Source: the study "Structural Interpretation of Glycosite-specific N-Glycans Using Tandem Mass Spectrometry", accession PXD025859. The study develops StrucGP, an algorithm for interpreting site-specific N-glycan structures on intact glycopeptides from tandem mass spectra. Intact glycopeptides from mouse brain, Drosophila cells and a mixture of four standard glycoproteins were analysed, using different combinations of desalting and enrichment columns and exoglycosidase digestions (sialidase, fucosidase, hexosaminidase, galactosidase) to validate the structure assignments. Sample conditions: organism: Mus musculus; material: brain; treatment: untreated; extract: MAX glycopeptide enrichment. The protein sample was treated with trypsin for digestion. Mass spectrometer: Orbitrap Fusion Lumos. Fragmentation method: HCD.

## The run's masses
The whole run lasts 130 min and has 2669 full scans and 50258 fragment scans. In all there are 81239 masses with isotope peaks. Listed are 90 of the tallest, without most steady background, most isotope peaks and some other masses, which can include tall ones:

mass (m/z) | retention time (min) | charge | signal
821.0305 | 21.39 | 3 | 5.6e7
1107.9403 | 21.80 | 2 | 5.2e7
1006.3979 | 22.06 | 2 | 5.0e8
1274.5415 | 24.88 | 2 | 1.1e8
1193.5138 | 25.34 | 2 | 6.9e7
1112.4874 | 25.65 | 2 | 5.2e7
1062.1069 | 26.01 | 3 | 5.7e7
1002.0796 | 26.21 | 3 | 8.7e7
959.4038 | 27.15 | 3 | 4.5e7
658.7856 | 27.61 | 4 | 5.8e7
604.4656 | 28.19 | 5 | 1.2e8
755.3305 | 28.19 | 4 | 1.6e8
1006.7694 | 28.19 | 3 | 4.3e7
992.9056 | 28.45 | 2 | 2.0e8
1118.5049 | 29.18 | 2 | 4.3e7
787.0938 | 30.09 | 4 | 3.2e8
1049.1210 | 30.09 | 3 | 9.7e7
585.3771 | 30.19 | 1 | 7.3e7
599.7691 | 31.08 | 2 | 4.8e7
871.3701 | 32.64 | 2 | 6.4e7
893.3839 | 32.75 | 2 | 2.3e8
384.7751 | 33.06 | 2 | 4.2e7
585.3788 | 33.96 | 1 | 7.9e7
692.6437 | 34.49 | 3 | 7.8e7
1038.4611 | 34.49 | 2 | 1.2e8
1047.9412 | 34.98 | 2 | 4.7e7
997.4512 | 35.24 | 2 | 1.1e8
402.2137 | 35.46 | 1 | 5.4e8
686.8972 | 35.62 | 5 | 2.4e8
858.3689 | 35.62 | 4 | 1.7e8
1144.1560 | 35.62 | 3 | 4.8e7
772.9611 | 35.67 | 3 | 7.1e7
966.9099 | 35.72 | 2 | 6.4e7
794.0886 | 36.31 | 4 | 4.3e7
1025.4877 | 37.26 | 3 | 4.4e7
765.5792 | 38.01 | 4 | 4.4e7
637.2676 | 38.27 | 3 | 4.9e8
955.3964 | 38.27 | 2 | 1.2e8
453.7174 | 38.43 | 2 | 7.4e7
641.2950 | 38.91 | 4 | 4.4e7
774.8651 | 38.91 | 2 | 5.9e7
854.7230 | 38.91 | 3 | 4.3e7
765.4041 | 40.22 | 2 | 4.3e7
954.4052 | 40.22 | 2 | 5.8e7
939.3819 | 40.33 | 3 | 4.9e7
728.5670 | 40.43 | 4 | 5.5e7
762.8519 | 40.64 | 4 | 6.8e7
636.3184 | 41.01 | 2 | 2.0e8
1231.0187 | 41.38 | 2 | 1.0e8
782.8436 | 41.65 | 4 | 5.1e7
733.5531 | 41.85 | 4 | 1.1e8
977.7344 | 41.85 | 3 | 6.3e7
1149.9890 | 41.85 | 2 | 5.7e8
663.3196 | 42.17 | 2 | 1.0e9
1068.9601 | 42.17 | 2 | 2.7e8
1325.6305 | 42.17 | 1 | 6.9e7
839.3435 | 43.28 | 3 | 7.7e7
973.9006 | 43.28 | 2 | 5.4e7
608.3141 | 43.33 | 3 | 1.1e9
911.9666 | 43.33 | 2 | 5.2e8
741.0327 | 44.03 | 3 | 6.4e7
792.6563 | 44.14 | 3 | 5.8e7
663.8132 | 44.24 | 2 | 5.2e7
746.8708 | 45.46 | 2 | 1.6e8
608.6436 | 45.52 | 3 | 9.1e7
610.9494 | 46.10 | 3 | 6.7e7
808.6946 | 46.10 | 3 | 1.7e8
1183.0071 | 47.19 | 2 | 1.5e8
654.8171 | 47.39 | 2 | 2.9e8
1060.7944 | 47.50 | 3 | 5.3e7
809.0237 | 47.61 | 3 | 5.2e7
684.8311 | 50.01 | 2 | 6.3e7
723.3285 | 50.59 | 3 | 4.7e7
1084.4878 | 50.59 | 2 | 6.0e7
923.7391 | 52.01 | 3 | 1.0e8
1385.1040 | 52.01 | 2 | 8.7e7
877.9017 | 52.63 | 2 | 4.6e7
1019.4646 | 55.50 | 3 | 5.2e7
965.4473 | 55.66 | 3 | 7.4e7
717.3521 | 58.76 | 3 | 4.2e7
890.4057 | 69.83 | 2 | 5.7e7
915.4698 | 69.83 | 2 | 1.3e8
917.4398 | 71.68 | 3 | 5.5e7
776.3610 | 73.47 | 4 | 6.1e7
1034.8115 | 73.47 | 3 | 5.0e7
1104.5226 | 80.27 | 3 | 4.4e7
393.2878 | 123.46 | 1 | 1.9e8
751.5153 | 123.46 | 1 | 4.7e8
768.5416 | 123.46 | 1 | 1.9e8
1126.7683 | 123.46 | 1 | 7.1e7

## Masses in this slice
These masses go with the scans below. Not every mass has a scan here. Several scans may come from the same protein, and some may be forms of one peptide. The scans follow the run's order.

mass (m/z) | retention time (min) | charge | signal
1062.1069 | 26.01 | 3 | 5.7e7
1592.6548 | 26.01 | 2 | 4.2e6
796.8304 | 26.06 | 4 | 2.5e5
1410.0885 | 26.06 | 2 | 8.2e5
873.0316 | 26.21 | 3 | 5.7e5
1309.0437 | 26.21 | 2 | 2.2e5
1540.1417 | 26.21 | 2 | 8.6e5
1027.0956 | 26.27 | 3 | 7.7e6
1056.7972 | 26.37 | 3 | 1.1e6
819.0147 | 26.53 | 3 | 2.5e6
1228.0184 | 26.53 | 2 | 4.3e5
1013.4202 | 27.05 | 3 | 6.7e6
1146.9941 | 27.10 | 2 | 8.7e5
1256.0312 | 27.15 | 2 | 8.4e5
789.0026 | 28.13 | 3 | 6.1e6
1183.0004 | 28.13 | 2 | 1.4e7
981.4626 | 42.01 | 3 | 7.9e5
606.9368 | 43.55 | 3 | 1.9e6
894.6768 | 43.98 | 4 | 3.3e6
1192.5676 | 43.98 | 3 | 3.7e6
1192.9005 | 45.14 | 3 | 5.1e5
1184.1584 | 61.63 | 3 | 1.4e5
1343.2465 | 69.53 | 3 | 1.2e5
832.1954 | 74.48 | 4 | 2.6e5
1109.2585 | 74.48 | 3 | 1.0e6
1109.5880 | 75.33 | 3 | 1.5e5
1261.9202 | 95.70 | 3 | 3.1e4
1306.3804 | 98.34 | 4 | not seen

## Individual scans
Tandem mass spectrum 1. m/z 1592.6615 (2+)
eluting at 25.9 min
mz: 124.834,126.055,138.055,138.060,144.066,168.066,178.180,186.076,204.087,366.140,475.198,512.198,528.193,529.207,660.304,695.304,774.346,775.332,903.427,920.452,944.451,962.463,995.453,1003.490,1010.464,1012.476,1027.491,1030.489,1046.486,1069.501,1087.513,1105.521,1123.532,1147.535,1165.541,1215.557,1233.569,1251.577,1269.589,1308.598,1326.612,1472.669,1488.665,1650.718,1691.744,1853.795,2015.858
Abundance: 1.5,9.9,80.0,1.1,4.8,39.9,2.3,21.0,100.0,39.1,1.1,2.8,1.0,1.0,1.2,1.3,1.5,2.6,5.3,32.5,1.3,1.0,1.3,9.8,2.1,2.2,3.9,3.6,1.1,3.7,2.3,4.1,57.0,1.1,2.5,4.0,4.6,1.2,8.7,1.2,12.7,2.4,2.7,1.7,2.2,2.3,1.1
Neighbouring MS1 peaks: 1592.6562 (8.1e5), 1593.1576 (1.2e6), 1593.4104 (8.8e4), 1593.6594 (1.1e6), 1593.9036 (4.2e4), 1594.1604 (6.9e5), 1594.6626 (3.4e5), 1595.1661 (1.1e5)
Explained peaks: {"HexNAc oxonium": 204.087, "HexNAc fragment oxonium": 138.055, "Y1": 1123.532, "HexNAc-2H2O oxonium": 168.066, "HexHexNAc oxonium": 366.140, "Y0": 920.452, "HexNAc-H2O oxonium": 186.076, "Y2": 1326.612, "Y1+Fuc": 1269.589, "HexNAc fragment oxonium": 144.066, "HexHexNAcFuc oxonium": 512.198, "Y3": 1488.665, "Y2+Fuc": 1472.669, "Y4": 1650.718, "b7": 774.346, "b6": 660.304, "y4-NH3": 475.198, "Hex2HexNAc oxonium": 528.193}
Candidate: LSVEC[Carbamidomethyl]ANK with an N-glycan of about 2264 Da, composition not settled, probability 0.90

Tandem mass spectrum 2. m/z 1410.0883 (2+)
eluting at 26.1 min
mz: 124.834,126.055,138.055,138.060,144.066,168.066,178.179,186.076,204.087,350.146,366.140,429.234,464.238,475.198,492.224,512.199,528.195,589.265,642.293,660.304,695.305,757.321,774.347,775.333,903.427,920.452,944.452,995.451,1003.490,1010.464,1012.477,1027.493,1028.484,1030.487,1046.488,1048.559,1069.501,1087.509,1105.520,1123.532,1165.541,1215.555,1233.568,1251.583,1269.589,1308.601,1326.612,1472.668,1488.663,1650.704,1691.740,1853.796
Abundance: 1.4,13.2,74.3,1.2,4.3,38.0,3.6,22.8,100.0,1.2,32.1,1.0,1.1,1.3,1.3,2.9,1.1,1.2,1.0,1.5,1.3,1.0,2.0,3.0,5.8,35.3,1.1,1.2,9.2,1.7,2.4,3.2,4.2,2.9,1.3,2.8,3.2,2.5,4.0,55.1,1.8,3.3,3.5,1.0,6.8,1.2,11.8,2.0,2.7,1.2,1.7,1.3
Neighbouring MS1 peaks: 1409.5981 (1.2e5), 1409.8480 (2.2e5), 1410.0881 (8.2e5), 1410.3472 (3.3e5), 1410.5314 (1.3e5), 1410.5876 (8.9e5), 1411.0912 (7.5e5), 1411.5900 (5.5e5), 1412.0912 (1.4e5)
Explained peaks: {"HexNAc oxonium": 204.087, "HexNAc fragment oxonium": 138.055, "Y1": 1123.532, "HexNAc-2H2O oxonium": 168.066, "Y0": 920.452, "HexHexNAc oxonium": 366.140, "HexNAc-H2O oxonium": 186.076, "Y2": 1326.612, "Y1+Fuc": 1269.589, "HexNAc fragment oxonium": 144.066, "HexHexNAcFuc oxonium": 512.199, "Y3": 1488.663, "b7": 774.347, "Y2+Fuc": 1472.668, "b6": 660.304, "y4-NH3": 475.198, "y4": 492.224, "b5": 589.265, "Y4": 1650.704, "Hex2HexNAc oxonium": 528.195, "b6-H2O": 642.293, "b4": 429.234, "b7-NH3": 757.321}
Candidate: LSVEC[Carbamidomethyl]ANK plus an N-glycan near 1899 Da; its composition is open, probability 0.90

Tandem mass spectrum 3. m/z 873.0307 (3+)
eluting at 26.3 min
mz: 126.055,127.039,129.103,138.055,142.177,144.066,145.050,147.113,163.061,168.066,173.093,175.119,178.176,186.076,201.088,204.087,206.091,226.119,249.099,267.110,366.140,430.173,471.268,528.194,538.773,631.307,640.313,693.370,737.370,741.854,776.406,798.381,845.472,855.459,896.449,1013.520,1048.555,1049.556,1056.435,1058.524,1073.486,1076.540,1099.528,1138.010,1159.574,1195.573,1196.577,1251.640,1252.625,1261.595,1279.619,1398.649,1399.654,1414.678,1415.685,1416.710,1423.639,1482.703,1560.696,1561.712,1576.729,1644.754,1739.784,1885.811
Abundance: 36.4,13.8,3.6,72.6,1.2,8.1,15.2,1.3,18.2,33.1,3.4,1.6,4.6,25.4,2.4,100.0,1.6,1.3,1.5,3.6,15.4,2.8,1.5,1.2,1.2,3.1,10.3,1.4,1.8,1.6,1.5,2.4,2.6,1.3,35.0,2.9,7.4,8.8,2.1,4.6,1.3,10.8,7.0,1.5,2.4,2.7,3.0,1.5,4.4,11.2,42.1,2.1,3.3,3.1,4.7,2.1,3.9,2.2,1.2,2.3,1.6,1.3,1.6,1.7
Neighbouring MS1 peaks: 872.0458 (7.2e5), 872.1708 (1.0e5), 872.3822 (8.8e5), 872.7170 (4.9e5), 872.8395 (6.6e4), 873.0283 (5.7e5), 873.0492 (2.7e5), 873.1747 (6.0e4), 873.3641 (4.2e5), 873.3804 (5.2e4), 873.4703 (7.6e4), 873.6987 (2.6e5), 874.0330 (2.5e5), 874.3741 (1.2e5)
Explained peaks: {"HexNAc oxonium": 204.087, "HexNAc fragment oxonium": 138.055, "Y1": 1279.619, "HexNAc-2H2O oxonium": 168.066, "HexNAc-H2O oxonium": 186.076, "HexHexNAc oxonium": 366.140, "Y0": 1076.540, "Y1^2": 640.313, "HexNAc fragment oxonium": 144.066, "b2": 267.110, "y1-H2O": 129.103, "b3": 430.173, "b7-H2O": 798.381, "Y2": 1482.703, "Y2^2": 741.854, "b2-H2O": 249.099, "Y3": 1644.754, "y1": 147.113, "Y0^2": 538.773, "Hex2HexNAc oxonium": 528.194}
Candidate: EHYLSSVN[Glycan:HexNAc2Hex7]K, probability 0.90

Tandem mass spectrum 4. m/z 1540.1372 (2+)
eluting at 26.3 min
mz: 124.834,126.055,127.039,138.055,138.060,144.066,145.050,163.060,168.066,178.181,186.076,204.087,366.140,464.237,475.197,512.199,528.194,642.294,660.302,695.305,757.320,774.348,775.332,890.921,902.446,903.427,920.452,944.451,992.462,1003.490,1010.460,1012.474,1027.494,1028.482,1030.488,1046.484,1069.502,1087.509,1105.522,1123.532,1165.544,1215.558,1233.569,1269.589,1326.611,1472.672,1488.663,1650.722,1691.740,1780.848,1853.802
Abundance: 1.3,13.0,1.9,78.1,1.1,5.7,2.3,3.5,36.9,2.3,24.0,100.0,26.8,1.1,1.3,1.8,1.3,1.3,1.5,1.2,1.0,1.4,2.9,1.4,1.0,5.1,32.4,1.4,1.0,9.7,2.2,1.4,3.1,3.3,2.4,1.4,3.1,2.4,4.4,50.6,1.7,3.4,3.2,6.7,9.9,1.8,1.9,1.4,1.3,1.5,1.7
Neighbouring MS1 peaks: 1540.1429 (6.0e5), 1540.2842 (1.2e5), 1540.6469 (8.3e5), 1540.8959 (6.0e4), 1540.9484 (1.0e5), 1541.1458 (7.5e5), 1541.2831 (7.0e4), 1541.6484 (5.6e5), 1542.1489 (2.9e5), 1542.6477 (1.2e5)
Explained peaks: {"HexNAc oxonium": 204.087, "HexNAc fragment oxonium": 138.055, "Y1": 1123.532, "HexNAc-2H2O oxonium": 168.066, "Y0": 920.452, "HexHexNAc oxonium": 366.140, "HexNAc-H2O oxonium": 186.076, "Y2": 1326.611, "Y1+Fuc": 1269.589, "HexNAc fragment oxonium": 144.066, "Y3": 1488.663, "Y2+Fuc": 1472.672, "HexHexNAcFuc oxonium": 512.199, "b6": 660.302, "b7": 774.348, "Y4": 1650.722, "y4-NH3": 475.197, "Hex2HexNAc oxonium": 528.194, "b6-H2O": 642.294, "b7-NH3": 757.320}
Candidate: LSVEC[Carbamidomethyl]ANK with an N-glycan of about 2159 Da, composition not settled, probability 0.90

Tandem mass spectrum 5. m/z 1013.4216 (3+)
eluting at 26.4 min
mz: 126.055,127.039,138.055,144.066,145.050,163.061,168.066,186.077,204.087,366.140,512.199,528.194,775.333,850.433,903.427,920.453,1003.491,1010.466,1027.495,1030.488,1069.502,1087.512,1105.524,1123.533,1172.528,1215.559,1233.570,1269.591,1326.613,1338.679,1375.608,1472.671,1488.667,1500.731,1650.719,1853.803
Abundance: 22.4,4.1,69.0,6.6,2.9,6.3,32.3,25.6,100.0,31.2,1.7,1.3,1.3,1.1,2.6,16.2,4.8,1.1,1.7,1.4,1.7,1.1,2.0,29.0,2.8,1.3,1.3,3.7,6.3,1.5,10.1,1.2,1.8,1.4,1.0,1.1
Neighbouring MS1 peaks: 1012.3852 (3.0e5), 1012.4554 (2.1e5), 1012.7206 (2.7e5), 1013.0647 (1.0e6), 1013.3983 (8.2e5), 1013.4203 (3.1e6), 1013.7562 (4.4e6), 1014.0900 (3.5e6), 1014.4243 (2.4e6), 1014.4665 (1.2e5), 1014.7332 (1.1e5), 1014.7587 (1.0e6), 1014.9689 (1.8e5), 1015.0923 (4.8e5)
Explained peaks: no assignments
Candidate: unknown

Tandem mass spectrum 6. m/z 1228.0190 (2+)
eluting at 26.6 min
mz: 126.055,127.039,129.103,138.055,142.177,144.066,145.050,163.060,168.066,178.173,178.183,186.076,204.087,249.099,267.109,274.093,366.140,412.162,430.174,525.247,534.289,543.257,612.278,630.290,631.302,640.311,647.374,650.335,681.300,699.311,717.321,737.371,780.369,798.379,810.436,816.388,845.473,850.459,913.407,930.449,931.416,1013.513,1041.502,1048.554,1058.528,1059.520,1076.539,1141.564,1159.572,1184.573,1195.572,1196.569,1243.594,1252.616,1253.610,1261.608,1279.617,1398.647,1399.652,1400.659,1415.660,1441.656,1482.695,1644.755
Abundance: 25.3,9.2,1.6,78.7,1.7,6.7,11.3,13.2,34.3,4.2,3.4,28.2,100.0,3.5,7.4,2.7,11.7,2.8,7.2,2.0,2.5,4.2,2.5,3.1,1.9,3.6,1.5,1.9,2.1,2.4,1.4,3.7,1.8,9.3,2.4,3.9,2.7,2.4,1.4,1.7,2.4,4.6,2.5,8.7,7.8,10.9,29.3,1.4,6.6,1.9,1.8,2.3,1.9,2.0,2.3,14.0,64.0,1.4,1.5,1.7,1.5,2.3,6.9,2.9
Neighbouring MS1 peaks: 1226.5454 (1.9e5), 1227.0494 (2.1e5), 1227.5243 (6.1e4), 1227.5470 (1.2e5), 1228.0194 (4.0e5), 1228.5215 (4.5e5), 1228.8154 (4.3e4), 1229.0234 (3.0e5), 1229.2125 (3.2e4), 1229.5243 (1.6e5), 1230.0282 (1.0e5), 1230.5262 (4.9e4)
Explained peaks: {"HexNAc oxonium": 204.087, "HexNAc fragment oxonium": 138.055, "Y1": 1279.617, "HexNAc-2H2O oxonium": 168.066, "Y0": 1076.539, "HexNAc-H2O oxonium": 186.076, "HexHexNAc oxonium": 366.140, "b7-H2O": 798.379, "b2": 267.109, "b3": 430.174, "Y2": 1482.695, "HexNAc fragment oxonium": 144.066, "b4": 543.257, "b7": 816.388, "Y1^2": 640.311, "b2-H2O": 249.099, "b5": 630.290, "Y3": 1644.755, "b3-H2O": 412.162, "y5": 534.289, "b5-H2O": 612.278, "b6-H2O": 699.311, "y7": 810.436, "b4-H2O": 525.247, "y1-H2O": 129.103, "y6": 647.374, "b8-NH3": 913.407, "b6": 717.321}
Candidate: EHYLSSVNK, glycosylated (about 1378 Da of glycan, composition uncertain), probability 0.90

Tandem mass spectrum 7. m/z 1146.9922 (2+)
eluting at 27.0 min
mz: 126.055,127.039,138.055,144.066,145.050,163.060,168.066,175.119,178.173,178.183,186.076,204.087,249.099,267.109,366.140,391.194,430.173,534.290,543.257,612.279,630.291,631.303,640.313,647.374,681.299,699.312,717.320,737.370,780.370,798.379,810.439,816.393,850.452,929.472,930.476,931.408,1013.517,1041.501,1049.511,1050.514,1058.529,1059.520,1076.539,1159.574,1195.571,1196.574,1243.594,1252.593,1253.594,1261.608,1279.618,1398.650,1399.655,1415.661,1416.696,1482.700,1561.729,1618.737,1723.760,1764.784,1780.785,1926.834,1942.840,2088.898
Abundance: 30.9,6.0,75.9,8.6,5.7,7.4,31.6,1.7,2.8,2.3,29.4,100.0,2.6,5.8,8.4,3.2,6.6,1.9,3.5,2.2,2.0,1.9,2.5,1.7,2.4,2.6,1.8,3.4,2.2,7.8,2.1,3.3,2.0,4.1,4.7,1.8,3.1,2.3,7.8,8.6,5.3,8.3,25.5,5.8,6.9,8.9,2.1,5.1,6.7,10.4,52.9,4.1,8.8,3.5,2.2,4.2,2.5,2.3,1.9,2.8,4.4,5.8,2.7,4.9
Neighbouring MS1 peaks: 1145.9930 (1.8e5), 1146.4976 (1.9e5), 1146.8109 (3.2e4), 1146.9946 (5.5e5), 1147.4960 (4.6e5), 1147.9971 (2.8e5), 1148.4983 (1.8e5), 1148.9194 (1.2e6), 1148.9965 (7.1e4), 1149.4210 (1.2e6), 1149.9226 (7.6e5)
Explained peaks: {"HexNAc oxonium": 204.087, "HexNAc fragment oxonium": 138.055, "Y1": 1279.618, "HexNAc-2H2O oxonium": 168.066, "HexNAc-H2O oxonium": 186.076, "Y0": 1076.539, "HexNAc fragment oxonium": 144.066, "HexHexNAc oxonium": 366.140, "b7-H2O": 798.379, "b3": 430.173, "b2": 267.109, "y8-NH3": 930.476, "Y2": 1482.700, "b4": 543.257, "b7": 816.393, "b2-H2O": 249.099, "b6-H2O": 699.312, "Y1^2": 640.313, "b5-H2O": 612.279, "y7": 810.439, "b5": 630.291, "y5": 534.290, "b6": 717.320, "y6": 647.374}
Candidate: EHYLSSVNK carrying about 1216 Da of N-glycan of unsettled composition, probability 0.90

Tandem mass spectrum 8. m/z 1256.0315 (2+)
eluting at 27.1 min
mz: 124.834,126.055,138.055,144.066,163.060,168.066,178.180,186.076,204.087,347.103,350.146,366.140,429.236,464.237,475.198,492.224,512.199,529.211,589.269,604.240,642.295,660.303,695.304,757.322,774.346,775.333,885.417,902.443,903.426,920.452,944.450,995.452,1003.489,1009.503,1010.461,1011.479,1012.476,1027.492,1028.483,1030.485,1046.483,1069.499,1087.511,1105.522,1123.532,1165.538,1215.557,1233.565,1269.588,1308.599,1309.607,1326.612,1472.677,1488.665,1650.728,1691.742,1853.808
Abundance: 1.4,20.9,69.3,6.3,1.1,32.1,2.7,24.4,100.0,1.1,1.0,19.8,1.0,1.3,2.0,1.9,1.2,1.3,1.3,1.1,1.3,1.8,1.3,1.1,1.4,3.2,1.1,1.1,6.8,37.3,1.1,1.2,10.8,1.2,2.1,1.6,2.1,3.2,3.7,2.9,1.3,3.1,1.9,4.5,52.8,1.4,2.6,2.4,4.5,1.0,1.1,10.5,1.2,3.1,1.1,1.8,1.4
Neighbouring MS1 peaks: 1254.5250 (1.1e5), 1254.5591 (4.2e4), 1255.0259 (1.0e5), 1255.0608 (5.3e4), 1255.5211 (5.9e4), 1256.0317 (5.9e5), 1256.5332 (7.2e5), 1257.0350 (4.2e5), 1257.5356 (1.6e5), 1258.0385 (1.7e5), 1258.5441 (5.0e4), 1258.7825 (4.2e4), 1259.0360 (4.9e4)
Explained peaks: {"HexNAc oxonium": 204.087, "HexNAc fragment oxonium": 138.055, "Y1": 1123.532, "Y0": 920.452, "HexNAc-2H2O oxonium": 168.066, "HexNAc-H2O oxonium": 186.076, "HexHexNAc oxonium": 366.140, "Y2": 1326.612, "HexNAc fragment oxonium": 144.066, "Y1+Fuc": 1269.588, "Y3": 1488.665, "y4-NH3": 475.198, "y4": 492.224, "b6": 660.303, "b7": 774.346, "b6-H2O": 642.295, "b5": 589.269, "HexHexNAcFuc oxonium": 512.199, "Y2+Fuc": 1472.677, "b7-NH3": 757.322, "y5-NH3": 604.240, "Y4": 1650.728, "b4": 429.236}
Candidate: LSVEC[Carbamidomethyl]ANK carrying about 1591 Da of N-glycan of unsettled composition, probability 0.90

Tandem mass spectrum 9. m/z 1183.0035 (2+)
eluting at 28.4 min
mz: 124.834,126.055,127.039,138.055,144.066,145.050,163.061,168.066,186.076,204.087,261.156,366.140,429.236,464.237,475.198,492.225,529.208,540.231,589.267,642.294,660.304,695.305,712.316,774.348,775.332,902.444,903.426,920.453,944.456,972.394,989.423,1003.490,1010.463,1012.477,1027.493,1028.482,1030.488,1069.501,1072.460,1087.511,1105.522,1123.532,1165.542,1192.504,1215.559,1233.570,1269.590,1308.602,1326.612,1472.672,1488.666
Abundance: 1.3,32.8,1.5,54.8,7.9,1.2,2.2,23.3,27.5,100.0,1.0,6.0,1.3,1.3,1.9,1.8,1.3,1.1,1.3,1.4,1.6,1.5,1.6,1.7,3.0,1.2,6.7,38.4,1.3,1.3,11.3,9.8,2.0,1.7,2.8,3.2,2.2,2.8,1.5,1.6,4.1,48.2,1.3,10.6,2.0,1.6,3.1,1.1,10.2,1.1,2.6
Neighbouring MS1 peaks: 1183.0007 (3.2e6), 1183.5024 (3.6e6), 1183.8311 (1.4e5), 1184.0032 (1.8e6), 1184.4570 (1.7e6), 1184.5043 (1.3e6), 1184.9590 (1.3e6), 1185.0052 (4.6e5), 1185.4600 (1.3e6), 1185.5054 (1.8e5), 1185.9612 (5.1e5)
Explained peaks: {"HexNAc oxonium": 204.087, "HexNAc fragment oxonium": 138.055, "Y1": 1123.532, "Y0": 920.453, "HexNAc-H2O oxonium": 186.076, "HexNAc-2H2O oxonium": 168.066, "Y2": 1326.612, "HexNAc fragment oxonium": 144.066, "HexHexNAc oxonium": 366.140, "Y1+Fuc": 1269.590, "Y3": 1488.666, "y4-NH3": 475.198, "y4": 492.225, "b7": 774.348, "b6": 660.304, "b6-H2O": 642.294, "b5": 589.267, "b4": 429.236, "Y2+Fuc": 1472.672, "y2": 261.156}
Candidate: LSVEC[Carbamidomethyl]AN[Glycan:HexNAc4Hex3Fuc1]K, probability 0.90

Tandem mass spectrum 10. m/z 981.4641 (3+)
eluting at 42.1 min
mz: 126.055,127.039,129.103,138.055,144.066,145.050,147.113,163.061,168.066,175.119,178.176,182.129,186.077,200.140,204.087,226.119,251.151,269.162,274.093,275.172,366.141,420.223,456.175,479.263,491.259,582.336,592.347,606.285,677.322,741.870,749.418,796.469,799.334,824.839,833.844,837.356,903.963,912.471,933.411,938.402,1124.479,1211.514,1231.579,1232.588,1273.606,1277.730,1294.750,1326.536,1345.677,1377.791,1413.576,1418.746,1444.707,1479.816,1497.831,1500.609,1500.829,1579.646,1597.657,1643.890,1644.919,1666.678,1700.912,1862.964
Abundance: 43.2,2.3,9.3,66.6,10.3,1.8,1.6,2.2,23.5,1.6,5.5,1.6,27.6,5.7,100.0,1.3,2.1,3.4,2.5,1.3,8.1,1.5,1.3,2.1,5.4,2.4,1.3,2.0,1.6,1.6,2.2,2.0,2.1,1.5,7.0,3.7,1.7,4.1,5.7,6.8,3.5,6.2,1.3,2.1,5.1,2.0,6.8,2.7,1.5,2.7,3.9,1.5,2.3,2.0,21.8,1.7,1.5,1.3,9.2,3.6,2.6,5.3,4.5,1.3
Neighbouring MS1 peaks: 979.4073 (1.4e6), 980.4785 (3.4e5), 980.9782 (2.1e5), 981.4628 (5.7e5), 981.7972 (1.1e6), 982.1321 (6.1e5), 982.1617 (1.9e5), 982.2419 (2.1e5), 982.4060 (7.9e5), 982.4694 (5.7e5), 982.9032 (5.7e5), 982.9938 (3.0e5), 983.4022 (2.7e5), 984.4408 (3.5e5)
Explained peaks: {"HexNAc oxonium": 204.087, "HexNAc fragment oxonium": 138.055, "HexNAc-H2O oxonium": 186.077, "HexNAc-2H2O oxonium": 168.066, "Y1": 1497.831, "HexNAc fragment oxonium": 144.066, "y1-H2O": 129.103, "HexHexNAc oxonium": 366.141, "Y0": 1294.750, "Y2": 1700.912, "Y1+Fuc": 1643.890, "y5": 582.336, "Y1^2": 749.418, "y7": 796.469, "y1": 147.113, "Y3": 1862.964}
Candidate: LTGN[Glycan:HexNAc5Hex3Fuc1]LTIQVAHK, probability 0.90

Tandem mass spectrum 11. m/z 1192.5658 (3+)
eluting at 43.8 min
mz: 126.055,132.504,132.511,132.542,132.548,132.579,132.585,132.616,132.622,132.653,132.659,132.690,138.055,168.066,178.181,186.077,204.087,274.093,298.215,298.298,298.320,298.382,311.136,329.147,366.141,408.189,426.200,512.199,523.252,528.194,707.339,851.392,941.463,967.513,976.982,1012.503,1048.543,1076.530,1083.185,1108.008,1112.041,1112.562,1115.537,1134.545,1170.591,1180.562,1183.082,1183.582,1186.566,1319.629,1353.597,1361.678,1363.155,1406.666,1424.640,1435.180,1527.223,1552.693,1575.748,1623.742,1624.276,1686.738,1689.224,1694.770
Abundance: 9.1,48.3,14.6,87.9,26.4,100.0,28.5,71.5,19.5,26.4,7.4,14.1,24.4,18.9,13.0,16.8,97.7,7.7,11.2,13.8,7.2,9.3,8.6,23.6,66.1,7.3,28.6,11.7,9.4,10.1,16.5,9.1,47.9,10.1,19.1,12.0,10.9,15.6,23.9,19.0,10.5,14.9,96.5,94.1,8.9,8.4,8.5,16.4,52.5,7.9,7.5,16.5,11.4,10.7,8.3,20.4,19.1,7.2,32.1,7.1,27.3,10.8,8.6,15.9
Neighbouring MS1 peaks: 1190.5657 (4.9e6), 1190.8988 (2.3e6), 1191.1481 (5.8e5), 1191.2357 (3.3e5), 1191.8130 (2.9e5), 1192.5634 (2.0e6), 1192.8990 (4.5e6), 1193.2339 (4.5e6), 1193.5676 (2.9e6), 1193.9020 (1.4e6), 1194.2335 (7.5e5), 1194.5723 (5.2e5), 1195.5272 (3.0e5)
Explained peaks: {"y37^3": 1115.537, "y38^3": 1134.545, "parent-H2O^3": 1186.566, "y19^2": 941.463, "y35^2": 1575.748, "b5": 426.200, "y36^2": 1624.276, "b4": 329.147, "b34^2": 1435.180, "y34^2": 1527.223, "y20^2": 976.982, "b26^2": 1108.008, "b8": 707.339, "y14": 1361.678, "y26^2 M+1": 1183.582, "b21": 1694.770, "y23^2": 1076.530, "y21^2": 1012.503, "y30^2": 1363.155, "y31^2": 1406.666, "y24^2": 1112.041, "b6": 523.252, "b10": 851.392, "b4-H2O": 311.136, "y26^2": 1183.082, "b17": 1424.640, "y29^2": 1319.629, "b16": 1353.597, "b5-H2O": 408.189, "b19": 1552.693, "b20": 1623.742}
Candidate: SSGPPPPSGSSGSEAAAGAAAPASQHPATGTGAVQTEAMK, probability 0.90

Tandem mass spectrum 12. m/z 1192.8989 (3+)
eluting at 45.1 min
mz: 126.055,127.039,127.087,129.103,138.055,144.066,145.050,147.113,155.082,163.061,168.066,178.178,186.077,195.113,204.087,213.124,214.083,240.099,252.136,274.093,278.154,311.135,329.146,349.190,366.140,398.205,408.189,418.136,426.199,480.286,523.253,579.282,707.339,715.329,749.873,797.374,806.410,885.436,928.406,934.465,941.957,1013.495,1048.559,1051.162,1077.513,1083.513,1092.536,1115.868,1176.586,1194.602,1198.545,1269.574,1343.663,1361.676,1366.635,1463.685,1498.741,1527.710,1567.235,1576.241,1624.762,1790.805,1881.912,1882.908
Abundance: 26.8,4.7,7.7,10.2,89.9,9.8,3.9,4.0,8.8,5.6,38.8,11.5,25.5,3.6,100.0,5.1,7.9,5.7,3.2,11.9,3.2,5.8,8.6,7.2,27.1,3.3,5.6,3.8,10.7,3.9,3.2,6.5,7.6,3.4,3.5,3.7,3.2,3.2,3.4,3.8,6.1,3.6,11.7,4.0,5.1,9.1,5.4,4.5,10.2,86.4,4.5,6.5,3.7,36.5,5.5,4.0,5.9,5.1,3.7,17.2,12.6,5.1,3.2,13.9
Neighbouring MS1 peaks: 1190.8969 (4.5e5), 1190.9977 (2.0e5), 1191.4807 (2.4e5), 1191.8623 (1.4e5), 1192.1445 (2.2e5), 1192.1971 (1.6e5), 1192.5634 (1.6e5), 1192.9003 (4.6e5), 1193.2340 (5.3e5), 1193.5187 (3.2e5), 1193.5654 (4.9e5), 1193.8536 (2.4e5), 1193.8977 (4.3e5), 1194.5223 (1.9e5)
Against scan 11, this peptide measures about 1.00 Da heavier. Shared peaks include that scan's b4, b5, b6, b8 and y14. Moved by the same mass, divided by the ion's charge: scan 11's y19^2 to 941.957, y34^2 to 1527.710, y35^2 to 1576.241, y36^2 to 1624.762, y37^3 to 1115.868.
Explained peaks: {"y14": 1361.676, "y35^2": 1576.241, "y19": 1882.908, "y36^2": 1624.762, "b5": 426.199, "y1-H2O": 129.103, "b4": 329.146, "b3-H2O": 214.083, "b8": 707.339, "y3": 349.190, "y5": 579.282, "y19^2": 941.957, "y15": 1498.741, "b4-H2O": 311.135, "b5-H2O": 408.189, "y11": 1092.536, "y34^2": 1527.710, "y37^3": 1115.868, "y1": 147.113, "y9": 934.465, "y35-H2O^2": 1567.235, "y14-H2O": 1343.663, "y15^2": 749.873, "a5": 398.205, "b6": 523.253, "y2": 278.154, "y7": 806.410, "int. GPP": 252.136}
Candidate: SSGPPPPSGSSGSEAAAGAAAPASQ[Deamidated]HPATGTGAVQTEAMK, probability 0.85; else other, probability 0.15

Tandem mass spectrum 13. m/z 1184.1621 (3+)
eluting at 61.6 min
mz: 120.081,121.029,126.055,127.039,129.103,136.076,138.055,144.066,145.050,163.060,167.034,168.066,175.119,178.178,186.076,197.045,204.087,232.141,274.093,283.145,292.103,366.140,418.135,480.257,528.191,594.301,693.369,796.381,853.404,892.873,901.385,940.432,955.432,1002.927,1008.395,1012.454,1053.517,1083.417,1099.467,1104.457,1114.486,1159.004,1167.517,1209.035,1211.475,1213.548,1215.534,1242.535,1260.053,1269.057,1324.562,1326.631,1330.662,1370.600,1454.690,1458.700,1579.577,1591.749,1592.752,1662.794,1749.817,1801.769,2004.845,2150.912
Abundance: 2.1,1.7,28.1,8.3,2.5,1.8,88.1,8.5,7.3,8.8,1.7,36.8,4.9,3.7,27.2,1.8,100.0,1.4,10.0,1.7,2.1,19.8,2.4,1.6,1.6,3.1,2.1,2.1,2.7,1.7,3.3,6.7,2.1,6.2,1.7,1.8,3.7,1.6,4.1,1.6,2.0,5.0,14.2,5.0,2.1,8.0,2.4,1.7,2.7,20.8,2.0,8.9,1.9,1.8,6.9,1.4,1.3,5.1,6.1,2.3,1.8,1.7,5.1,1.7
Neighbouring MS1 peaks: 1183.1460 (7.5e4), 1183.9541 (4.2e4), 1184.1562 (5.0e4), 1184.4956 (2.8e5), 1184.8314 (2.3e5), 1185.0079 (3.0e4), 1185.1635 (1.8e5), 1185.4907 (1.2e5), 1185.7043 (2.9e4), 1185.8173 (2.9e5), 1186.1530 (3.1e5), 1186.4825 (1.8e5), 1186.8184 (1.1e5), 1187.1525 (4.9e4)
Explained peaks: {"HexNAc oxonium": 204.087, "HexNAc fragment oxonium": 138.055, "HexNAc-2H2O oxonium": 168.066, "HexNAc-H2O oxonium": 186.076, "Y1^2": 1269.057, "HexHexNAc oxonium": 366.140, "Y0^2": 1167.517, "y11": 1326.631, "HexNAc fragment oxonium": 144.066, "y10": 1213.548, "y12": 1454.690, "y8": 940.432, "y13 M+1": 1592.752, "y13": 1591.749, "y1": 175.119, "y9": 1053.517, "y5": 594.301, "y7": 853.404, "y14": 1662.794, "immonium F": 120.081, "y6": 693.369, "y16^2": 955.432, "y13^2": 796.381, "immonium Y": 136.076, "y17^2": 1012.454, "Y2^2": 1370.600, "y15": 1749.817, "a2": 283.145, "b8": 1008.395, "y4": 480.257, "b9-NH3": 1104.457, "Hex2HexNAc oxonium": 528.191}
Candidate: FYNC[Carbamidomethyl]SAHQLC[Carbamidomethyl]LSC[Carbamidomethyl]VNSAFR with an N-glycan of about 1216 Da, composition not settled, probability 0.90

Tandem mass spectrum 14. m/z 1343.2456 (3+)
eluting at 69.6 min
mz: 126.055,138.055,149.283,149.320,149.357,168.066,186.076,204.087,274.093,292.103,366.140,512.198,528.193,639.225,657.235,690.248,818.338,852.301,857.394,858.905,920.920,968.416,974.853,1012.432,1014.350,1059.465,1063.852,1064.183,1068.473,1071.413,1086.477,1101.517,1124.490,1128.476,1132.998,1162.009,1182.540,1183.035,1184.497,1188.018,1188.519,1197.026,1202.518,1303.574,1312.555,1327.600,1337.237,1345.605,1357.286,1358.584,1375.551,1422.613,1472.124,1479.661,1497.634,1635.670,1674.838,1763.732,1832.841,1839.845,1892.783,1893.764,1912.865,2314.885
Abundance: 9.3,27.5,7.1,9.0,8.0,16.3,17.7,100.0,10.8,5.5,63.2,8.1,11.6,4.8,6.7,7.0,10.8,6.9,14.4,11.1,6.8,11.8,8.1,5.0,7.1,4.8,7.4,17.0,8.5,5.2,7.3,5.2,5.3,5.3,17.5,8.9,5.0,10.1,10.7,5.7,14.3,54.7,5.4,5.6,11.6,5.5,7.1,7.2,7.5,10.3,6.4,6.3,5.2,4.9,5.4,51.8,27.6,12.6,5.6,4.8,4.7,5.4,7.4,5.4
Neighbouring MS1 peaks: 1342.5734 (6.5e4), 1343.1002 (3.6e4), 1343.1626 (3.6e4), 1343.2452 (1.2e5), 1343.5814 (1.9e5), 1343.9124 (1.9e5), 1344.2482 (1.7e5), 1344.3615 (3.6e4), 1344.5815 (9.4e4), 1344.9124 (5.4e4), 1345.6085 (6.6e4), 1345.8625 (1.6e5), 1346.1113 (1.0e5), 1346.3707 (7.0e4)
Explained peaks: {"b15-H2O^2": 857.394, "b17^2": 968.416, "y24^2": 1358.584, "parent-NH3^3": 1337.237, "b13": 1497.634, "b13-H2O": 1479.661}
Candidate: TSTSEKELC[Carbamidomethyl]KM[Oxidation]ADSFFGTDTILESPDDFSQ[Deamidated]HDQDK via the M+1 peak, probability 0.15; else TSTSEKELC[Carbamidomethyl]KM[Oxidation]ADSFFGTDTILESPDDFSQHDQ[Deamidated]DK via the M+1 peak, probability 0.10; else ESLADSWGEC[Carbamidomethyl]RSC[Carbamidomethyl]LENNC[Carbamidomethyl]M[Oxidation]RIYTTC[Carbamidomethyl]QPSWSSVK, probability 0.10; else other, probability 0.65

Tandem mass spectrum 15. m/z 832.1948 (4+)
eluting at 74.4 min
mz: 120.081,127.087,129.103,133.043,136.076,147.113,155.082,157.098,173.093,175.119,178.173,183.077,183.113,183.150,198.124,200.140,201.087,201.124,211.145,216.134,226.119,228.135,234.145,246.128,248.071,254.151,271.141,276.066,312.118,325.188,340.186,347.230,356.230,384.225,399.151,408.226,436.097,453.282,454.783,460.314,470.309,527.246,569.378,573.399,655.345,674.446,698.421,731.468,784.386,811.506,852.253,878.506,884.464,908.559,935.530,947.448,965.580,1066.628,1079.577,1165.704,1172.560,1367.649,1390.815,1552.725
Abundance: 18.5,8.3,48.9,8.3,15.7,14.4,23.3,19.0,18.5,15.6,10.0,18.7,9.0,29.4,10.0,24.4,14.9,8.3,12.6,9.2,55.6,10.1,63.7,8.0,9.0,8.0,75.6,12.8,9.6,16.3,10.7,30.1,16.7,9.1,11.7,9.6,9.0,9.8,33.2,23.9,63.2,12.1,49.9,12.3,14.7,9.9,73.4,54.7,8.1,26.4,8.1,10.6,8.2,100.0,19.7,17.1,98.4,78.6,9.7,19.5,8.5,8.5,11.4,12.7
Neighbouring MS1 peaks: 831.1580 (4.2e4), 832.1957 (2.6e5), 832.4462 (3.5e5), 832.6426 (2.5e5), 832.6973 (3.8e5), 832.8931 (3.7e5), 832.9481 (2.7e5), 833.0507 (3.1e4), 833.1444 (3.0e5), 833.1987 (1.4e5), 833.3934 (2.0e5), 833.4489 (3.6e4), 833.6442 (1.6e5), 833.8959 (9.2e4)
Explained peaks: {"y8": 908.559, "y9": 965.580, "y10": 1066.628, "b3": 271.141, "y6": 698.421, "y4": 470.309, "int. PQ": 226.119, "y5": 569.378, "a2": 129.103, "y8^2": 454.783, "int. PI-CO": 183.150, "y7": 811.506, "int. NI-CO": 200.140, "int. GP": 155.082, "y11": 1165.704, "b2": 157.098, "y3-NH3": 356.230, "int. PQV": 325.188, "immonium Y": 136.076, "y1": 175.119, "int. PI": 211.145, "int. PQTEA": 527.246, "y13": 1390.815, "int. PIE": 340.186, "int. NI": 228.135, "int. PQ-CO": 198.124, "y4-NH3": 453.282, "b4": 384.225, "int. VT-H2O": 183.113, "int. VT": 201.124, "int. GP-CO": 127.087}
Candidate: GVNIGGAGSYIYEKPQTEAPQVTGPIEVPVVR, probability 0.90
Probably co-isolated: EAESC[Carbamidomethyl]DC[Carbamidomethyl]LQGFQLTHSLGGGTGSGM[Oxidation]GTLLISK, 4+, precursor 832.64. Ions: y1 147.113, b2 201.087, y2 234.145, y3 347.230, y4 460.314, y5 573.399, y6 674.446, y7 731.468, b7 852.253, y8 878.506, y9 935.530, y11 1079.577

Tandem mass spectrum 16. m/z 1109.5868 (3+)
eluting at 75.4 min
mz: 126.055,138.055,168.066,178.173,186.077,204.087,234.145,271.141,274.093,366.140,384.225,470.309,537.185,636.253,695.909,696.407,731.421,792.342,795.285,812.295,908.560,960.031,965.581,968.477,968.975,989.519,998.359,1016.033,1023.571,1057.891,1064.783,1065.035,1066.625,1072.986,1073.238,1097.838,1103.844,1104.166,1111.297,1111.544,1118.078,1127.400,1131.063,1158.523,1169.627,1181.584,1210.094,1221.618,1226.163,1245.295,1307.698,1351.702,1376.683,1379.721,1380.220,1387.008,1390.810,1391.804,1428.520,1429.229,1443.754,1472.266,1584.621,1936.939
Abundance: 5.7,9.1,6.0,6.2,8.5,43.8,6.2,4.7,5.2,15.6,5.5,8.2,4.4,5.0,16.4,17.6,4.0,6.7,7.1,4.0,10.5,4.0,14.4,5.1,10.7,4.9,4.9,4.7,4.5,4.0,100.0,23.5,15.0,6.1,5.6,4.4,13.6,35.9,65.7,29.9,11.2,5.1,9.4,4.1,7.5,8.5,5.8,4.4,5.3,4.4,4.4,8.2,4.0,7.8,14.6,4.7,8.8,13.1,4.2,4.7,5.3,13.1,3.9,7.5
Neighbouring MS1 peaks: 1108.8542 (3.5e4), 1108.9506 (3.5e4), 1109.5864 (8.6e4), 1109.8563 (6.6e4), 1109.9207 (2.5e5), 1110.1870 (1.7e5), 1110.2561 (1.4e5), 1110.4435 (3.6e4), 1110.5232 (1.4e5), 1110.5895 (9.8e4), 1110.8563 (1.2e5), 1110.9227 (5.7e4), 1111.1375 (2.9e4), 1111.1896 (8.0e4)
Compared with scan 15, this peptide measures about 0.99 Da heavier. The peaks in common include scan 15's b3, b4, y4, y8, y9, y10 and y13.
Explained peaks: {"y13^2 M+1": 696.407, "y13^2": 695.909, "y10": 1066.625, "y25^2 M+1": 1380.220, "y9": 965.581, "y28^2": 1472.266, "y13 M+1": 1391.804, "b19^2": 968.975, "y8": 908.560, "b22^2": 1131.063, "y13": 1390.810, "b23^2": 1181.584, "y4": 470.309, "y25^2": 1379.721, "b19": 1936.939, "y21^2": 1169.627, "b24^2": 1210.094, "b4": 384.225, "y27^2": 1443.754, "y22^2": 1226.163, "b11": 989.519, "b28^2": 1429.229, "b3": 271.141, "y19^2": 1023.571, "y23^2": 1307.698, "y14^2": 731.421}
Candidate: GVNIGGAGSYIYEKPQ[Deamidated]TEAPQVTGPIEVPVVR, probability 0.80; else GVNIGGAGSYIYEKPQTEAPQ[Deamidated]VTGPIEVPVVR, probability 0.05; else other, probability 0.15

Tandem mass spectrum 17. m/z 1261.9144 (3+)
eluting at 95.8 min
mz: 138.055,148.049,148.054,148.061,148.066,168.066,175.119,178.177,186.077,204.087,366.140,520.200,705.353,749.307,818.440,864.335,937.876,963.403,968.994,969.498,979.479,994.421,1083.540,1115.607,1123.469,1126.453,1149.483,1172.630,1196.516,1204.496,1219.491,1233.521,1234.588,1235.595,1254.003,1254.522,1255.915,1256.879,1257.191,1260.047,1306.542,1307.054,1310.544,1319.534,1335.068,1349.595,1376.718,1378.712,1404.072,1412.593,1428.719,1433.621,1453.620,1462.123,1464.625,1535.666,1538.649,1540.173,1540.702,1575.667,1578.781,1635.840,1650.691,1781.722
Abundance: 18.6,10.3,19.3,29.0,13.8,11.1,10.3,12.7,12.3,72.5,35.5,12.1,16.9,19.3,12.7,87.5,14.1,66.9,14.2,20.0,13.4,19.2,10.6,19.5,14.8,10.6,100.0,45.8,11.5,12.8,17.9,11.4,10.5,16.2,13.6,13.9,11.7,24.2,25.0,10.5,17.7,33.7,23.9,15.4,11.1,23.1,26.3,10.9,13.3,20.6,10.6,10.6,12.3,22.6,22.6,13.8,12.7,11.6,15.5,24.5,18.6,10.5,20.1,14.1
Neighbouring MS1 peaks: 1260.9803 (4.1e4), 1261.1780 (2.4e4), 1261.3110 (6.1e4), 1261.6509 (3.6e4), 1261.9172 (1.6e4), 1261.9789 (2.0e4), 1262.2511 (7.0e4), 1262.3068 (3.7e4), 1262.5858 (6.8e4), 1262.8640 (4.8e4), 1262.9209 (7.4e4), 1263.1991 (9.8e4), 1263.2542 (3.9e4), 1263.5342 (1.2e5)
Explained peaks: {"y12": 1172.630, "b23^2 M+1": 1307.054, "y14": 1376.718, "y11": 1115.607, "b18^2": 994.421, "b23^2": 1306.542, "y7": 705.353, "b21^2": 1204.496, "y8": 818.440, "parent-H2O^3": 1255.915, "b28^2": 1540.173, "b11": 1196.516, "b24^2": 1335.068, "y1": 175.119}
Candidate: GSWEQDLGHSVSQESSWSQEYGFGPSLLGDLASSR, probability 0.60; else other, probability 0.40
Probably co-isolated: TETYDDYKDETTIDDSIMDADSLWVDTQDDDR, 3+, precursor 1262.86. Ions: y4 520.200, y6 749.307, y7 864.335, y8 963.403, y9 1149.483, y11 1349.595, y12 1464.625, y13 1535.666, b13 1575.667, y14 1650.691, y15 1781.722

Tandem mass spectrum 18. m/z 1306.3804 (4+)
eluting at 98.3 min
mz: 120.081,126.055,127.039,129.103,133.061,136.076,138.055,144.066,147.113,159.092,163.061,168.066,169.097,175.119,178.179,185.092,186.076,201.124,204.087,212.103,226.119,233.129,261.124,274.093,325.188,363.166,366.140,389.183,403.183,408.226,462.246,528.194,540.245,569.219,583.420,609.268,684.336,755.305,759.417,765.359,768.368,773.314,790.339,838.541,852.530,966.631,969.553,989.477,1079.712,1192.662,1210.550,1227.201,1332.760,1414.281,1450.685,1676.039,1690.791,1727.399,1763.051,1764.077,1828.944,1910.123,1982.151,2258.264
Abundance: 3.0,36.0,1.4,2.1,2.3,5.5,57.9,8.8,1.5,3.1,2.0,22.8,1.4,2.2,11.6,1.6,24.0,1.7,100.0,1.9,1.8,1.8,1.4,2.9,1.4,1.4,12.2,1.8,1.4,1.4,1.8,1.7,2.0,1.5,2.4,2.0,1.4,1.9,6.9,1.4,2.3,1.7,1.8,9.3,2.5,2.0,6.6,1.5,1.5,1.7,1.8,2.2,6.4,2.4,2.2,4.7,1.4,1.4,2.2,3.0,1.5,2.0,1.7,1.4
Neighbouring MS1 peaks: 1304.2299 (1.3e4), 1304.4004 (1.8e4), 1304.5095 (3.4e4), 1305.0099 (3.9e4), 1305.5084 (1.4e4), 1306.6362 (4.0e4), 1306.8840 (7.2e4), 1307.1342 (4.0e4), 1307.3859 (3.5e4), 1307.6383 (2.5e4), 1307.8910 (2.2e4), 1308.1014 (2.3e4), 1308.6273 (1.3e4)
Explained peaks: {"HexNAc oxonium": 204.087, "HexNAc fragment oxonium": 138.055, "HexNAc-H2O oxonium": 186.076, "HexNAc-2H2O oxonium": 168.066, "HexHexNAc oxonium": 366.140, "y8": 838.541, "HexNAc fragment oxonium": 144.066, "y25^2": 1332.760, "immonium Y": 136.076, "y16": 1676.039, "immonium F": 120.081, "y26^2": 1414.281, "y5": 583.420, "y17": 1763.051, "y23^2": 1227.201, "y1-H2O": 129.103, "y18": 1910.123, "y9": 966.631, "b5-H2O": 609.268, "int. PN": 212.103, "int. YP-CO": 233.129, "b6": 790.339, "Hex2HexNAc oxonium": 528.194, "b6-NH3": 773.314, "int. SP": 185.092, "Y1^2": 1828.944, "y1": 147.113, "y10": 1079.712, "int. PNPV": 408.226, "int. PNPVFE": 684.336, "int. YP": 261.124, "b3": 363.166, "Y0^2": 1727.399}
Candidate: TNFTYYPNPVFEAFSPSGILELKPGTPIILK plus an N-glycan near 1769 Da; its composition is open, probability 0.90

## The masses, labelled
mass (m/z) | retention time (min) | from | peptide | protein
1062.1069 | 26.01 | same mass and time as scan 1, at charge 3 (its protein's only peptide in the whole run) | LSVEC[Carbamidomethyl]ANK plus an N-glycan near 2264 Da; its composition is open | Syp (rests on one peptide)
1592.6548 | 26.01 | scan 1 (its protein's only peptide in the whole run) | LSVEC[Carbamidomethyl]ANK carrying about 2264 Da of N-glycan of unsettled composition | Syp (rests on one peptide)
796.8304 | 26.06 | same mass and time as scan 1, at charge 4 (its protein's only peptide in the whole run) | LSVEC[Carbamidomethyl]ANK plus an N-glycan near 2264 Da; its composition is open | Syp (rests on one peptide)
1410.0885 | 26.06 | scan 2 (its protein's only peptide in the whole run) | LSVEC[Carbamidomethyl]ANK with an N-glycan of about 1899 Da, composition not settled | Syp (rests on one peptide)
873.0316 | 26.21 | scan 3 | EHYLSSVN[Glycan:HexNAc2Hex7]K | Plxna2
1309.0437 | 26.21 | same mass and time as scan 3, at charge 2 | EHYLSSVN[Glycan:HexNAc2Hex7]K | Plxna2
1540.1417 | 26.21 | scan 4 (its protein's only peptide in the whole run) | LSVEC[Carbamidomethyl]ANK carrying about 2159 Da of N-glycan of unsettled composition | Syp (rests on one peptide)
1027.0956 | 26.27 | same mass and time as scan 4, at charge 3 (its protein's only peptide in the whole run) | LSVEC[Carbamidomethyl]ANK, glycosylated (about 2159 Da of glycan, composition uncertain) | Syp (rests on one peptide)
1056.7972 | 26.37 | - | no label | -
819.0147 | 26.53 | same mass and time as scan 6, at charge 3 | EHYLSSVNK, glycosylated (about 1378 Da of glycan, composition uncertain) | Plxna2
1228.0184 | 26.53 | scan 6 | EHYLSSVNK carrying about 1378 Da of N-glycan of unsettled composition | Plxna2
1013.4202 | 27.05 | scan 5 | no label | -
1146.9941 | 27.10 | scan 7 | EHYLSSVNK, glycosylated (about 1216 Da of glycan, composition uncertain) | Plxna2
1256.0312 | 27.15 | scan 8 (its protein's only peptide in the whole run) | LSVEC[Carbamidomethyl]ANK carrying about 1591 Da of N-glycan of unsettled composition | Syp (rests on one peptide)
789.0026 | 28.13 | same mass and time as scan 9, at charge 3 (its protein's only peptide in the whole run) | LSVEC[Carbamidomethyl]AN[Glycan:HexNAc4Hex3Fuc1]K | Syp (rests on one peptide)
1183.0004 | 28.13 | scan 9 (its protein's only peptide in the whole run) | LSVEC[Carbamidomethyl]AN[Glycan:HexNAc4Hex3Fuc1]K | Syp (rests on one peptide)
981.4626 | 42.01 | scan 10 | LTGN[Glycan:HexNAc5Hex3Fuc1]LTIQVAHK | Plxna2
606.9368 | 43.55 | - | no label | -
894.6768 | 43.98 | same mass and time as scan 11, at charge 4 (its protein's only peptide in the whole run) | SSGPPPPSGSSGSEAAAGAAAPASQHPATGTGAVQTEAMK | Caprin1 (rests on one peptide)
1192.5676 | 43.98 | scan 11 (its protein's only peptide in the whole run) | SSGPPPPSGSSGSEAAAGAAAPASQHPATGTGAVQTEAMK | Caprin1 (rests on one peptide)
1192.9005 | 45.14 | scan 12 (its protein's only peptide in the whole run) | SSGPPPPSGSSGSEAAAGAAAPASQ[Deamidated]HPATGTGAVQTEAMK | Caprin1 (rests on one peptide)
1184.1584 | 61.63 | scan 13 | FYNC[Carbamidomethyl]SAHQLC[Carbamidomethyl]LSC[Carbamidomethyl]VNSAFR, glycosylated (about 1216 Da of glycan, composition uncertain) | Plxna2
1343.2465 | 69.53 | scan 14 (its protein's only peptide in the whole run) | TSTSEKELC[Carbamidomethyl]KM[Oxidation]ADSFFGTDTILESPDDFSQ[Deamidated]HDQDK via the M+1 peak (only a guess) | ANK3, if the peptide is right (rests on one peptide)
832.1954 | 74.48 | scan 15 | GVNIGGAGSYIYEKPQTEAPQVTGPIEVPVVR | Crip2
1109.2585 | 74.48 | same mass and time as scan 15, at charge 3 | GVNIGGAGSYIYEKPQTEAPQVTGPIEVPVVR | Crip2
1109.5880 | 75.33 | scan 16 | GVNIGGAGSYIYEKPQ[Deamidated]TEAPQVTGPIEVPVVR (site uncertain) | Crip2
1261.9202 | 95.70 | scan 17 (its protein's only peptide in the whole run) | GSWEQDLGHSVSQESSWSQEYGFGPSLLGDLASSR (uncertain) | Sugp2, if the peptide is right (rests on one peptide)
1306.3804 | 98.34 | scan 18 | TNFTYYPNPVFEAFSPSGILELKPGTPIILK carrying about 1769 Da of N-glycan of unsettled composition | Plxna4

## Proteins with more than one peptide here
- Scans 3, 6, 7, 10 and 13: 3 peptides of Plexin-A2 (Plxna2, P70207). These scans cover residues 73-84, 156-164 and 653-671 of its 1894 residues.